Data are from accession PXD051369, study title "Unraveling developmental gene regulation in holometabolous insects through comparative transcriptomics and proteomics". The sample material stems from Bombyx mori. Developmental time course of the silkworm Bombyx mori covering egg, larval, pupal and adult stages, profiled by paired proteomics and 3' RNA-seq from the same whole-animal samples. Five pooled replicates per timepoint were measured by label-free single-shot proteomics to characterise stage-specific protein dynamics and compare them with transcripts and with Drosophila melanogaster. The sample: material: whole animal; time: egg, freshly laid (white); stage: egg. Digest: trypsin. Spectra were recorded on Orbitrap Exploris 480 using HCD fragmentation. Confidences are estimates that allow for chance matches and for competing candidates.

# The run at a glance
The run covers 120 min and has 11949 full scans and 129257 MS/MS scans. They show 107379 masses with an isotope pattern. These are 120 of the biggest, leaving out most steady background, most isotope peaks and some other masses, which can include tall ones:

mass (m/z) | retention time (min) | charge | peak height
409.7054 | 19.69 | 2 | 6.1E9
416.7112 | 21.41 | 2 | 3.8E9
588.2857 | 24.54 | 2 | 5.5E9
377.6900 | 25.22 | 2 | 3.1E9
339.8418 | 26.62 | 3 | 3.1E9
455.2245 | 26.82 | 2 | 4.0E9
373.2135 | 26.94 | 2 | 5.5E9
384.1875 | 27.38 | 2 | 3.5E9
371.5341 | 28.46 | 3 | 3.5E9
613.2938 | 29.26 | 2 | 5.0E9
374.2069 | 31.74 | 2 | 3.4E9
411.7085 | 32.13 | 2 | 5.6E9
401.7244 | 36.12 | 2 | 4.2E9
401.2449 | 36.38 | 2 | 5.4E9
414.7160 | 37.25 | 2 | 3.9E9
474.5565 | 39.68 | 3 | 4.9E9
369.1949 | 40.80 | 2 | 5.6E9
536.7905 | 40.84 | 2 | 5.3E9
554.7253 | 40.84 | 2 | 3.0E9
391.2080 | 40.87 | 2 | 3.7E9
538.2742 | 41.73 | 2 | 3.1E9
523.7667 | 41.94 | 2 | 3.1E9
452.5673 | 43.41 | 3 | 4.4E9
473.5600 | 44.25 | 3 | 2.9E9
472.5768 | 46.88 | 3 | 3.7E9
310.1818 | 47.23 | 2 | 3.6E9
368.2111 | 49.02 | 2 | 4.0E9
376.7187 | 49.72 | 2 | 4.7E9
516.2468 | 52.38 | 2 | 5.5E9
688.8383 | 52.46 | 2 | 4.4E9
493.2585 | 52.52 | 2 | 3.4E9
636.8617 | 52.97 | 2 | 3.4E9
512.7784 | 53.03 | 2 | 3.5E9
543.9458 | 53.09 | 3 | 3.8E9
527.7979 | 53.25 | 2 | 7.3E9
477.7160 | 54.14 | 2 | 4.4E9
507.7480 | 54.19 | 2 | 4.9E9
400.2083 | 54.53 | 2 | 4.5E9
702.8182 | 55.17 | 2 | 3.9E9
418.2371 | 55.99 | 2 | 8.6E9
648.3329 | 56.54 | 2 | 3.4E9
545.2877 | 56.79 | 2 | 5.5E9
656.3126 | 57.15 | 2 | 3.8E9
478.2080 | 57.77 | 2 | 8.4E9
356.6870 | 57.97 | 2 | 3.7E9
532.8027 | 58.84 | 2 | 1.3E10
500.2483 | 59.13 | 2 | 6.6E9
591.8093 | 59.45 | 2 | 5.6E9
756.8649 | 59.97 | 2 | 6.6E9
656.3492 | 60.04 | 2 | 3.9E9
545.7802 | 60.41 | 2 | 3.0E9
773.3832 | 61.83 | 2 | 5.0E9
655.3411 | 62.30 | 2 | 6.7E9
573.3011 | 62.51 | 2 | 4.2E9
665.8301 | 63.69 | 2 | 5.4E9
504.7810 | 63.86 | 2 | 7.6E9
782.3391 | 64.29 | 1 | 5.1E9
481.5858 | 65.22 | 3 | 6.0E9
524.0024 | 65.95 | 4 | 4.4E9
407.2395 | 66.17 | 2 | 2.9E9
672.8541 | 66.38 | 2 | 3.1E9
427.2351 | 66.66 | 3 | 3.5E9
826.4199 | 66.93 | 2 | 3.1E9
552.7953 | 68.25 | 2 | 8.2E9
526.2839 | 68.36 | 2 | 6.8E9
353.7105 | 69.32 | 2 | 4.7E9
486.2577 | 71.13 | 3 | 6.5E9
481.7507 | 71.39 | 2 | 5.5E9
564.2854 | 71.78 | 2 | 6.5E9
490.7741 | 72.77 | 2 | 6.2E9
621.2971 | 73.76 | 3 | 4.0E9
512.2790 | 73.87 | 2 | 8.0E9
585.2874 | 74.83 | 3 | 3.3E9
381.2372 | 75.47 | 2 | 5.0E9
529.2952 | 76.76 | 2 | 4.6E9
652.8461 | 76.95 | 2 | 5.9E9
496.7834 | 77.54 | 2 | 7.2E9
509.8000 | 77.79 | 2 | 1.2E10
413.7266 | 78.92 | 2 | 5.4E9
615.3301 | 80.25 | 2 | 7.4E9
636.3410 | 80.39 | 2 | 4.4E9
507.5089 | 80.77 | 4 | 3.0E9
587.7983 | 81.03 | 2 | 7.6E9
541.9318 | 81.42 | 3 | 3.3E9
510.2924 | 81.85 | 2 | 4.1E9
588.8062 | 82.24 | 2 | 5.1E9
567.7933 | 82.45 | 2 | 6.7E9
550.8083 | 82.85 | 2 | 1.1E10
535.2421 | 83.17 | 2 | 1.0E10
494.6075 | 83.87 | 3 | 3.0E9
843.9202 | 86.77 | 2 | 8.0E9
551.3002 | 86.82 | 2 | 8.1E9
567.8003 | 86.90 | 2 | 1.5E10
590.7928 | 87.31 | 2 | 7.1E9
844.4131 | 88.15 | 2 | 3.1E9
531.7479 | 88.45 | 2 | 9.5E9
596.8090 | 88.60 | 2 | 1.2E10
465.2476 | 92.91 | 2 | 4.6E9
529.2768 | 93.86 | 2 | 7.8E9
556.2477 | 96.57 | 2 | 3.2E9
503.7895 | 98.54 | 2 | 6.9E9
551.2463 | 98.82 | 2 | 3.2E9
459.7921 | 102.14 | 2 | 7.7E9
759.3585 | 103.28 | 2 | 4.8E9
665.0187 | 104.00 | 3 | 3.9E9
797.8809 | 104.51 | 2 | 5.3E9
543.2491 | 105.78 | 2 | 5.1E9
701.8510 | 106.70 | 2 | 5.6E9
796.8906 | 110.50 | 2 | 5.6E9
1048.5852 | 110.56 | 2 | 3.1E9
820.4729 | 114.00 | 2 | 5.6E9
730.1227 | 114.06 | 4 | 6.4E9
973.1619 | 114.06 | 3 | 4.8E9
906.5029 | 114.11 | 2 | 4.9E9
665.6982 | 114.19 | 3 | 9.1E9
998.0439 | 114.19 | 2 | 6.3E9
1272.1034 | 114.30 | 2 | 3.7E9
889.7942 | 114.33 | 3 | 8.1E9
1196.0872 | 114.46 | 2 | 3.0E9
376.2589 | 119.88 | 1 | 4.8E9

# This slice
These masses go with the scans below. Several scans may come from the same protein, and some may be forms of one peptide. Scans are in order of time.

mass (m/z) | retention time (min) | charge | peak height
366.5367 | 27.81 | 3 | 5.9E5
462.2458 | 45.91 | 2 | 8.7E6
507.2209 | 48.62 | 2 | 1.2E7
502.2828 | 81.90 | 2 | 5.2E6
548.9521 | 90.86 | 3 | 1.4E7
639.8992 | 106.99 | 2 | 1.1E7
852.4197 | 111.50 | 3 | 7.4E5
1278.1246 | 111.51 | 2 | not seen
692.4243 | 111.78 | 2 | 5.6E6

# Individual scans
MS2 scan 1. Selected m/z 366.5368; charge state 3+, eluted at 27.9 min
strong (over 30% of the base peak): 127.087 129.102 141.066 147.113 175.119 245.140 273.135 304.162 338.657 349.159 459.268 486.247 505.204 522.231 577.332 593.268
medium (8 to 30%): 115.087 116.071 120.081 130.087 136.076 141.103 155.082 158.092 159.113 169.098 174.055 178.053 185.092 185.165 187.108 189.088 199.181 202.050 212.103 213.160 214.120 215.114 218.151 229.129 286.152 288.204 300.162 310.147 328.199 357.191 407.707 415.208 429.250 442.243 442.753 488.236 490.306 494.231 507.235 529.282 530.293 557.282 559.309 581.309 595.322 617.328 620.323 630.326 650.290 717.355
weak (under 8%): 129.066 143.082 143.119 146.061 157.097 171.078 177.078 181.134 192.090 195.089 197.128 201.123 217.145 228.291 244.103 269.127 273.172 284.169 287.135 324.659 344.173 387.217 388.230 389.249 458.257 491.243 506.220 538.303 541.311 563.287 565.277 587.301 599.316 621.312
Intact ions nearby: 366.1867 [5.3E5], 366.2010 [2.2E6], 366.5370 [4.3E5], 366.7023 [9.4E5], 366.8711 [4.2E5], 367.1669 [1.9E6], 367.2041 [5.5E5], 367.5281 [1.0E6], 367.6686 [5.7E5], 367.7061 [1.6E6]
Putative peptide: LVAPSTSGTHK, probability 90%
Protein: Nbr1 FW domain-containing protein (A0A8R2DKZ7)
Peak assignments: 129.102 -> y1-H2O; 130.087 -> y1-NH3; 147.113 -> y1; 185.165 -> a2; 213.160 -> b2; 284.169 -> y2; 407.707 -> y8²⁺; 442.243 -> y4; 529.282 -> y5; 630.326 -> y6; 717.355 -> y7

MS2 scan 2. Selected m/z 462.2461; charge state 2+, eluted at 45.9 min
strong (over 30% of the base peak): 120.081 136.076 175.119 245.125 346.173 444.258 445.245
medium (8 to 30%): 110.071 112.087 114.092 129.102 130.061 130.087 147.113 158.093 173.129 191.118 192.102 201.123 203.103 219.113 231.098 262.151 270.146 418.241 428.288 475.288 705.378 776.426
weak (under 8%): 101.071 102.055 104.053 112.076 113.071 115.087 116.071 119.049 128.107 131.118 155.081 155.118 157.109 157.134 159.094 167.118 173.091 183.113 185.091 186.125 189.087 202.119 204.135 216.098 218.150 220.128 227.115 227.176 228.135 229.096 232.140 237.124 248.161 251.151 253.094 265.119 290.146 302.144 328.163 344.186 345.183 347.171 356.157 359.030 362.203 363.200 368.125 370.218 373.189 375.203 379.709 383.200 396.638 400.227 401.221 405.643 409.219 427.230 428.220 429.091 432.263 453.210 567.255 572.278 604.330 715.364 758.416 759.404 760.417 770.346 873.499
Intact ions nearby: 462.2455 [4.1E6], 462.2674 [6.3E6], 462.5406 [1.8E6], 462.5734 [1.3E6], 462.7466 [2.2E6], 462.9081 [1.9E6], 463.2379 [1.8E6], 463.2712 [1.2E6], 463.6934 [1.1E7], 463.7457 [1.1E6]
Putative peptide: FATELNTK, probability 99%
Protein: Succinate--CoA ligase [ADP-forming] subunit beta, mitochondrial (A0A8R2M1B7)
Peak assignments: 102.055 -> immonium E; 120.081 -> immonium F; 129.102 -> y1-H2O; 130.087 -> y1-NH3; 147.113 -> y1; 191.118 -> a2; 219.113 -> b2; 248.161 -> y2; 344.186 -> y6-H2O²⁺; 362.203 -> y3; 379.709 -> y7-H2O²⁺; 475.288 -> y4; 604.330 -> y5; 705.378 -> y6

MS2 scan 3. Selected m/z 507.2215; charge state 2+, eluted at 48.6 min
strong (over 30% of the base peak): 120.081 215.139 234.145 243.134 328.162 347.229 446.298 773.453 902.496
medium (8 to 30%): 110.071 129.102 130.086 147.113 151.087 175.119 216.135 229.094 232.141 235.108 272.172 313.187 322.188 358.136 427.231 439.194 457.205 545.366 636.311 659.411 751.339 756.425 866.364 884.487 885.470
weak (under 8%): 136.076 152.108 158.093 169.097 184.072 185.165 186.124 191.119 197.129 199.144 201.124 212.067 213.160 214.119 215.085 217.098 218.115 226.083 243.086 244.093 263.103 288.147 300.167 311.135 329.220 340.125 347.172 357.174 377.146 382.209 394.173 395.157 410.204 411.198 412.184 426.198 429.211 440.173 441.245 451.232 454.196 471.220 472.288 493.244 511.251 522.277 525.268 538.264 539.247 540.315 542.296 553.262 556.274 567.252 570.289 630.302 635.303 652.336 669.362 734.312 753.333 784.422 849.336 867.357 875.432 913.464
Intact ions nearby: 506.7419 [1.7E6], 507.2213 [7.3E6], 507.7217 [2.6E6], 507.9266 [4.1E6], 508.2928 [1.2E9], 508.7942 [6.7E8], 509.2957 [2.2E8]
Putative peptide: FDDNAEFR, probability 99%
Protein: Succinate--CoA ligase [ADP-forming] subunit beta, mitochondrial (A0A8R2M1B7)
Peak assignments: 120.081 -> immonium F; 158.093 -> y1-NH3; 175.119 -> y1; 235.108 -> a2; 263.103 -> b2; 322.188 -> y2; 451.232 -> y3; 636.311 -> y5; 734.312 -> y6-NH3; 751.339 -> y6; 849.336 -> y7-NH3; 866.364 -> y7

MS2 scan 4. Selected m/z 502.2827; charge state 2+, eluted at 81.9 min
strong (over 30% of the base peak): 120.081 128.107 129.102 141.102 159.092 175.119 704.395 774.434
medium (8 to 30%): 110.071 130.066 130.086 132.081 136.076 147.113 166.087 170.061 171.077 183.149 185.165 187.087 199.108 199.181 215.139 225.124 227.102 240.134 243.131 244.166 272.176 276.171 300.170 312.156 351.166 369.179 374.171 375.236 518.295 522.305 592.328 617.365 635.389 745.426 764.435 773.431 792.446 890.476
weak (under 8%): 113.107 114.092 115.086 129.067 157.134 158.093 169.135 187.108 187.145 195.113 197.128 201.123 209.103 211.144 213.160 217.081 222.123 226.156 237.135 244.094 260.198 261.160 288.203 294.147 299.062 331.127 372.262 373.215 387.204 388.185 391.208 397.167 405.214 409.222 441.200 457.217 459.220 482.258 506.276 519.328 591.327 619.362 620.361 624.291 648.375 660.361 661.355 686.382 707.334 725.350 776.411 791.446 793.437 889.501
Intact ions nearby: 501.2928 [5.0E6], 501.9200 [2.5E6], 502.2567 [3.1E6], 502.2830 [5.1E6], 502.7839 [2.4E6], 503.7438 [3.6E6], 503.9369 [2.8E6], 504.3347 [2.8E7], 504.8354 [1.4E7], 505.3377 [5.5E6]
Putative peptide: Q(-nh3)KELFSLR, probability 70%; IWSVLTER, probability 5%
More than one peptide fits the precursor and some of the fragments.
Protein: Succinate--CoA ligase [ADP-forming] subunit beta, mitochondrial (A0A8R2M1B7), if the peptide is right
Peak assignments (top candidate): 120.081 -> immonium F; 158.093 -> y1-NH3; 175.119 -> y1; 222.123 -> b2-H2O; 240.134 -> b2; 288.203 -> y2; 351.166 -> b3-H2O; 369.179 -> b3; 375.236 -> y3; 482.258 -> b4; 522.305 -> y4; 635.389 -> y5; 764.435 -> y6

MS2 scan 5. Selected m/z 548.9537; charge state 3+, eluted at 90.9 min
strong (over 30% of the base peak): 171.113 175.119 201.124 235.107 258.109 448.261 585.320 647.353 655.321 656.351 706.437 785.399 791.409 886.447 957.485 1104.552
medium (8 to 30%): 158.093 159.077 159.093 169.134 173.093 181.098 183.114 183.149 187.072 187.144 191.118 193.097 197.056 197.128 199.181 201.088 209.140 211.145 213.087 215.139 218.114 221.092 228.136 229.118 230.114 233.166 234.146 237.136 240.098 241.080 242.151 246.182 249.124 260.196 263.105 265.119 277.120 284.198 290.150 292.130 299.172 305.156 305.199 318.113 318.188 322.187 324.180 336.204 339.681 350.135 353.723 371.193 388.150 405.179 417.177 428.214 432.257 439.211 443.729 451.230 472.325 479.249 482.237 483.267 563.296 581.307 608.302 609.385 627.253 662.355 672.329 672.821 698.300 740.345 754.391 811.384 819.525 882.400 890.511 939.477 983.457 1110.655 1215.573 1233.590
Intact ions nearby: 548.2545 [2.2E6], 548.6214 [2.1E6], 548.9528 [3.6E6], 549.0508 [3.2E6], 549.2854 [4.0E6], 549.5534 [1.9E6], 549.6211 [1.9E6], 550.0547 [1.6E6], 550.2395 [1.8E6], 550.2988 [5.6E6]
Putative peptide: IGLQEFATEAHGMIK, probability 99%
Protein: Succinate--CoA ligase [ADP-forming] subunit beta, mitochondrial (A0A8R2M1B7)
Peak assignments: 171.113 -> b2; 260.196 -> y2; 284.198 -> b3; 299.172 -> internal-GLQ; 371.193 -> internal-LQE; 405.179 -> internal-QEF; 428.214 -> internal-GLQE; 439.211 -> internal-HGMI; 443.729 -> y8²⁺; 448.261 -> y4; 479.249 -> y9²⁺; 585.320 -> y5; 608.302 -> y11-H2O²⁺; 656.351 -> y6; 672.329 -> y12-H2O²⁺; 672.821 -> y12-NH3²⁺; 785.399 -> y7; 886.447 -> y8; 939.477 -> y9-H2O; 957.485 -> y9; 1104.552 -> y10; 1233.590 -> y11

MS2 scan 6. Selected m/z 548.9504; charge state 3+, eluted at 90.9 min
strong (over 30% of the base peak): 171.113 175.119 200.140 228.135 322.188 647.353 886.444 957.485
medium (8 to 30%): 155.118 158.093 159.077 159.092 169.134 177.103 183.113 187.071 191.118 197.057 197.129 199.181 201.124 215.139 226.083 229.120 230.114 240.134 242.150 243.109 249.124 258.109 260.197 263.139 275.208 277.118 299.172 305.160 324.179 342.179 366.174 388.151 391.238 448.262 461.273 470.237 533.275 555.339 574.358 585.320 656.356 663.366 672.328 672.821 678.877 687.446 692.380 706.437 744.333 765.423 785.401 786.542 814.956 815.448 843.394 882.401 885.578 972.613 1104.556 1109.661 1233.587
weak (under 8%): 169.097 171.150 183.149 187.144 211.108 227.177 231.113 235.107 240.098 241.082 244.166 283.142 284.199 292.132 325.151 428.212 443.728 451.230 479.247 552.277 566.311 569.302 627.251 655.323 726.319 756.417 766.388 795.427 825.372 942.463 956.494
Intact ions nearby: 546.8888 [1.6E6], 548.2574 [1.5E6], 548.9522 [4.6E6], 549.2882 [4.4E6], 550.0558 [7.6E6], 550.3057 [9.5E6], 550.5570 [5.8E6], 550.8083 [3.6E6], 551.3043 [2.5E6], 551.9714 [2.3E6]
Same precursor as scan 5 and at about the same time. Shared peaks include scan 5's y6, y7, y8, y8²⁺, y9, y9²⁺, y10 and y11.
Putative peptide: IGLQEFATEAHGMIK, probability 99%
Protein: Succinate--CoA ligase [ADP-forming] subunit beta, mitochondrial (A0A8R2M1B7)
Peak assignments: 171.113 -> b2; 260.197 -> y2; 284.199 -> b3; 299.172 -> internal-GLQ; 391.238 -> y3; 428.212 -> internal-GLQE; 443.728 -> y8²⁺; 448.262 -> y4; 470.237 -> y9-H2O²⁺; 479.247 -> y9²⁺; 585.320 -> y5; 656.356 -> y6; 672.328 -> y12-H2O²⁺; 672.821 -> y12-NH3²⁺; 766.388 -> y14²⁺; 785.401 -> y7; 886.444 -> y8; 957.485 -> y9; 1104.556 -> y10; 1233.587 -> y11

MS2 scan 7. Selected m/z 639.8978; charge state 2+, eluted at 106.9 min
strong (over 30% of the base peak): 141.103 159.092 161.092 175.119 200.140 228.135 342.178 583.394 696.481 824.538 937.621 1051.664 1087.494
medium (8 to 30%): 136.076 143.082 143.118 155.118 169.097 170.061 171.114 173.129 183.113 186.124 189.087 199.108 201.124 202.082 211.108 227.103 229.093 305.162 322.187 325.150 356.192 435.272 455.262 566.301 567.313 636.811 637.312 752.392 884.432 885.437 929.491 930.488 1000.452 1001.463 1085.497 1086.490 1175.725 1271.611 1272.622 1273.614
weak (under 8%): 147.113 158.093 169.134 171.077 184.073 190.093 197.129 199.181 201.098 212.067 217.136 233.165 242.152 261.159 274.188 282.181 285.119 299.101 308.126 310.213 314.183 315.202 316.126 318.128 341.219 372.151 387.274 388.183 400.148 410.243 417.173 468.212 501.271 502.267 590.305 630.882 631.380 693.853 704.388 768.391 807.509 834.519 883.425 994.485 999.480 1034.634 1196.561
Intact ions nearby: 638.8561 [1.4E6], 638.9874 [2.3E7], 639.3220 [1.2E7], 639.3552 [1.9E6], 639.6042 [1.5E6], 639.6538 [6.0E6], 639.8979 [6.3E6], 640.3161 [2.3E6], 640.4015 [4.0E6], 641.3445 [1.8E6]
Putative peptide: NLNIQIPVIVR, probability 99%
Protein: Succinate--CoA ligase [ADP-forming] subunit beta, mitochondrial (A0A8R2M1B7)
Peak assignments: 158.093 -> y1-NH3; 169.134 -> internal-PV-CO; 175.119 -> y1; 197.129 -> internal-PV; 200.140 -> a2; 211.108 -> b2-NH3; 228.135 -> b2; 242.152 -> internal-IQ; 274.188 -> y2; 310.213 -> internal-IPV; 314.183 -> a3; 325.150 -> b3-NH3; 341.219 -> internal-LNI; 342.178 -> b3; 356.192 -> internal-NIQ; 387.274 -> y3; 455.262 -> b4; 583.394 -> y5; 631.380 -> p-NH3²⁺; 696.481 -> y6; 807.509 -> y7-NH3; 824.538 -> y7; 937.621 -> y8; 1034.634 -> y9-NH3; 1051.664 -> y9

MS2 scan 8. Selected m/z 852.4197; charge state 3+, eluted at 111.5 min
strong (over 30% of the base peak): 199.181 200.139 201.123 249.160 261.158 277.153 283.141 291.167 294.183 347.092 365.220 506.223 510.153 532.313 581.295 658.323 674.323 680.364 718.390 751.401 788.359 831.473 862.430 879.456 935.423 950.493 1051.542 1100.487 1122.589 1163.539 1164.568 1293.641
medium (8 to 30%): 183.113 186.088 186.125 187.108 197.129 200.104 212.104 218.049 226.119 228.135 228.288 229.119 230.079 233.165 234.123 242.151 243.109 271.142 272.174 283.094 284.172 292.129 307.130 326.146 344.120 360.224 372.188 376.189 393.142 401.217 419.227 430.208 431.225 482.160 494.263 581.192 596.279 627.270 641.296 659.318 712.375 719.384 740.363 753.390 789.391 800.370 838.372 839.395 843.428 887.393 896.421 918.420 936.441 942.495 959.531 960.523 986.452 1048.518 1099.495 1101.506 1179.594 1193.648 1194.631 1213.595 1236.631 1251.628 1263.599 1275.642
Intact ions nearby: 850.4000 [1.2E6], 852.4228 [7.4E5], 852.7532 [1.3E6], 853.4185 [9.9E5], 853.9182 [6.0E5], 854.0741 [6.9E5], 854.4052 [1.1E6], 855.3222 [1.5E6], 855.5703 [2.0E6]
Putative peptide: LYGGDPANFLDVGGGATAQAVSEAFK, probability 99%
Protein: Succinate--CoA ligase [ADP-forming] subunit beta, mitochondrial (A0A8R2M1B7)
Peak assignments: 183.113 -> y3²⁺; 186.088 -> internal-GGA; 230.079 -> internal-GGD; 243.109 -> internal-GGGA; 249.160 -> a2; 271.142 -> internal-AQA; 277.153 -> b2; 283.141 -> internal-PAN; 294.183 -> y2; 365.220 -> y3; 372.188 -> internal-ATAQ; 376.189 -> internal-FLD; 393.142 -> internal-YGGD; 430.208 -> internal-PANF; 431.225 -> y8-H2O²⁺; 494.263 -> y4; 506.223 -> b5; 581.295 -> y5; 658.323 -> internal-PANFLD; 674.323 -> b7; 680.364 -> y6; 751.401 -> y7; 788.359 -> b8; 862.430 -> y8-NH3; 879.456 -> y8; 935.423 -> b9; 950.493 -> y9; 1048.518 -> b10; 1051.542 -> y10; 1122.589 -> y11; 1163.539 -> b11; 1179.594 -> y12; 1236.631 -> y13; 1275.642 -> y14-H2O; 1293.641 -> y14

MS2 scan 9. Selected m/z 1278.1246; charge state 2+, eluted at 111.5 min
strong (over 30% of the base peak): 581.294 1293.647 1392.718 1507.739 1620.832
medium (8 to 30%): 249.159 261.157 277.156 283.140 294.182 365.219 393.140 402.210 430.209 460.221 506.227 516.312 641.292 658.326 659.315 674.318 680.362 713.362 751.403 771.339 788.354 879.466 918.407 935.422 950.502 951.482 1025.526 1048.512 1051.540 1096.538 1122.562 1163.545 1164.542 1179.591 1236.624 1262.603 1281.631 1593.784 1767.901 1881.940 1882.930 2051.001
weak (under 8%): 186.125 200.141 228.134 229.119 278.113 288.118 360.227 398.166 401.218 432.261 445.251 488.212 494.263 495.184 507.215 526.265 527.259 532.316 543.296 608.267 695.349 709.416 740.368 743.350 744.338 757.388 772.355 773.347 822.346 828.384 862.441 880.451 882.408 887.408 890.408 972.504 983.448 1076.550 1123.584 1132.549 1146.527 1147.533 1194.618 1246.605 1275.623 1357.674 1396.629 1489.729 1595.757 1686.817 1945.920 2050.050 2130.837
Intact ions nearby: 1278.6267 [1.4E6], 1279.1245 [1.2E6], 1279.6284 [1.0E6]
Same neutral mass as scan 8, at another charge and at about the same time. Recurring here: that scan's y6, y7, y8, y9, y10, y12, y13 and y14.
Putative peptide: LYGGDPANFLDVGGGATAQAVSEAFK, probability 99%
Protein: Succinate--CoA ligase [ADP-forming] subunit beta, mitochondrial (A0A8R2M1B7)
Peak assignments: 229.119 -> internal-LD; 249.159 -> a2; 277.156 -> b2; 278.113 -> internal-YGG; 283.140 -> internal-PAN; 288.118 -> internal-SEA; 294.182 -> y2; 365.219 -> y3; 393.140 -> internal-YGGD; 398.166 -> internal-DPAN; 430.209 -> internal-PANF; 488.212 -> b5-H2O; 494.263 -> y4; 506.227 -> b5; 543.296 -> internal-PANFL; 581.294 -> y5; 658.326 -> internal-PANFLD; 674.318 -> b7; 680.362 -> y6; 751.403 -> y7; 771.339 -> b8-NH3; 788.354 -> b8; 862.441 -> y8-NH3; 879.466 -> y8; 918.407 -> b9-NH3; 935.422 -> b9; 950.502 -> y9; 1025.526 -> y21²⁺; 1048.512 -> b10; 1051.540 -> y10; 1146.527 -> b11-NH3; 1147.533 -> b11-NH3 isotope; 1163.545 -> b11; 1164.542 -> b11 isotope; 1179.591 -> y12; 1236.624 -> y13; 1262.603 -> b12; 1275.623 -> y14-H2O; 1293.647 -> y14; 1392.718 -> y15; 1489.729 -> y16-H2O; 1507.739 -> y16; 1620.832 -> y17; 1767.901 -> y18; 1881.940 -> y19; 1882.930 -> y19 isotope; 2050.050 -> y21

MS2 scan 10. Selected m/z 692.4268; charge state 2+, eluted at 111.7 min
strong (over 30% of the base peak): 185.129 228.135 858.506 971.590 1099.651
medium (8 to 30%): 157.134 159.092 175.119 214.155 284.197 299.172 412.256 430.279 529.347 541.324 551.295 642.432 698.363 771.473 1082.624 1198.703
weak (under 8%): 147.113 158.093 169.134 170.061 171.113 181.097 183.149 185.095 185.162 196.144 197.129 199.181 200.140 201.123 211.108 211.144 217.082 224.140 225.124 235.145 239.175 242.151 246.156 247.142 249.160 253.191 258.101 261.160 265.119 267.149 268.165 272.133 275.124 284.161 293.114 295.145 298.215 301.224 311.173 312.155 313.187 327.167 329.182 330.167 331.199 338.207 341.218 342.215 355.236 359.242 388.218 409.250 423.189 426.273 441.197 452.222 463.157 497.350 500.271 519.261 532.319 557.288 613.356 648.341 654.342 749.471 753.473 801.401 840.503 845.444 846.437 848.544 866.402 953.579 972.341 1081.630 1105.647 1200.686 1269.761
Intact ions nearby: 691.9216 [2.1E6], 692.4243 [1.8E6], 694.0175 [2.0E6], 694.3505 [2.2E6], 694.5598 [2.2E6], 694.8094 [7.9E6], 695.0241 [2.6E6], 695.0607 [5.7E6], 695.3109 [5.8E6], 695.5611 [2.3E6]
Putative peptide: LAVQLSEIVALAR picked at isotope +1, probability 99%
Protein: Succinate--CoA ligase [ADP-forming] subunit beta, mitochondrial (A0A8R2M1B7)
Peak assignments: 157.134 -> a2; 158.093 -> y1-NH3; 171.113 -> internal-AV; 175.119 -> y1; 185.129 -> b2; 200.140 -> internal-VQ-CO; 201.123 -> internal-LS; 214.155 -> internal-QL-CO; 217.082 -> internal-SE; 228.135 -> internal-VQ; 242.151 -> internal-QL; 246.156 -> y2; 284.197 -> b3; 299.172 -> internal-AVQ; 311.173 -> internal-QLS-H2O; 312.155 -> internal-LSE-H2O; 329.182 -> internal-QLS; 330.167 -> internal-LSE; 341.218 -> internal-VQL; 342.215 -> y3-NH3; 355.236 -> internal-VALA; 359.242 -> y3; 412.256 -> b4; 430.279 -> y4; 529.347 -> y5; 541.324 -> y10-H2O²⁺; 642.432 -> y6; 771.473 -> y7; 840.503 -> y8-H2O; 858.506 -> y8; 971.590 -> y9; 1081.630 -> y10-H2O; 1082.624 -> y10-NH3; 1099.651 -> y10; 1269.761 -> y12

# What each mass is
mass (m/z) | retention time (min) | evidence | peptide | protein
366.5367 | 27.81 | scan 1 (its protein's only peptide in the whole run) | LVAPSTSGTHK | Nbr1 FW domain-containing protein (A0A8R2DKZ7) (rests on one peptide)
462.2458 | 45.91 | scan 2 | FATELNTK | Succinate--CoA ligase [ADP-forming] subunit beta, mitochondrial (A0A8R2M1B7)
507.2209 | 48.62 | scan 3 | FDDNAEFR | Succinate--CoA ligase [ADP-forming] subunit beta, mitochondrial (A0A8R2M1B7)
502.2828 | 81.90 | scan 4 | Q(-nh3)KELFSLR (uncertain) | Succinate--CoA ligase [ADP-forming] subunit beta, mitochondrial (A0A8R2M1B7), if the peptide is right
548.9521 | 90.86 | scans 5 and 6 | IGLQEFATEAHGMIK | Succinate--CoA ligase [ADP-forming] subunit beta, mitochondrial (A0A8R2M1B7)
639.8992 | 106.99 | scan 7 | NLNIQIPVIVR | Succinate--CoA ligase [ADP-forming] subunit beta, mitochondrial (A0A8R2M1B7)
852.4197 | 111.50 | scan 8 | LYGGDPANFLDVGGGATAQAVSEAFK | Succinate--CoA ligase [ADP-forming] subunit beta, mitochondrial (A0A8R2M1B7)
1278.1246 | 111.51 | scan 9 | LYGGDPANFLDVGGGATAQAVSEAFK | Succinate--CoA ligase [ADP-forming] subunit beta, mitochondrial (A0A8R2M1B7)
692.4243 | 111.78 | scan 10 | LAVQLSEIVALAR picked at isotope +1 | Succinate--CoA ligase [ADP-forming] subunit beta, mitochondrial (A0A8R2M1B7)

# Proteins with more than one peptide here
- Scans 2, 3, 5, 6, 7, 8, 9 and 10: 6 peptides of Succinate--CoA ligase [ADP-forming] subunit beta, mitochondrial (A0A8R2M1B7). These scans cover residues 74-81, 214-228, 265-272, 325-350, 385-395 and 427-439 of its 470 residues. Scan 4 may belong here too.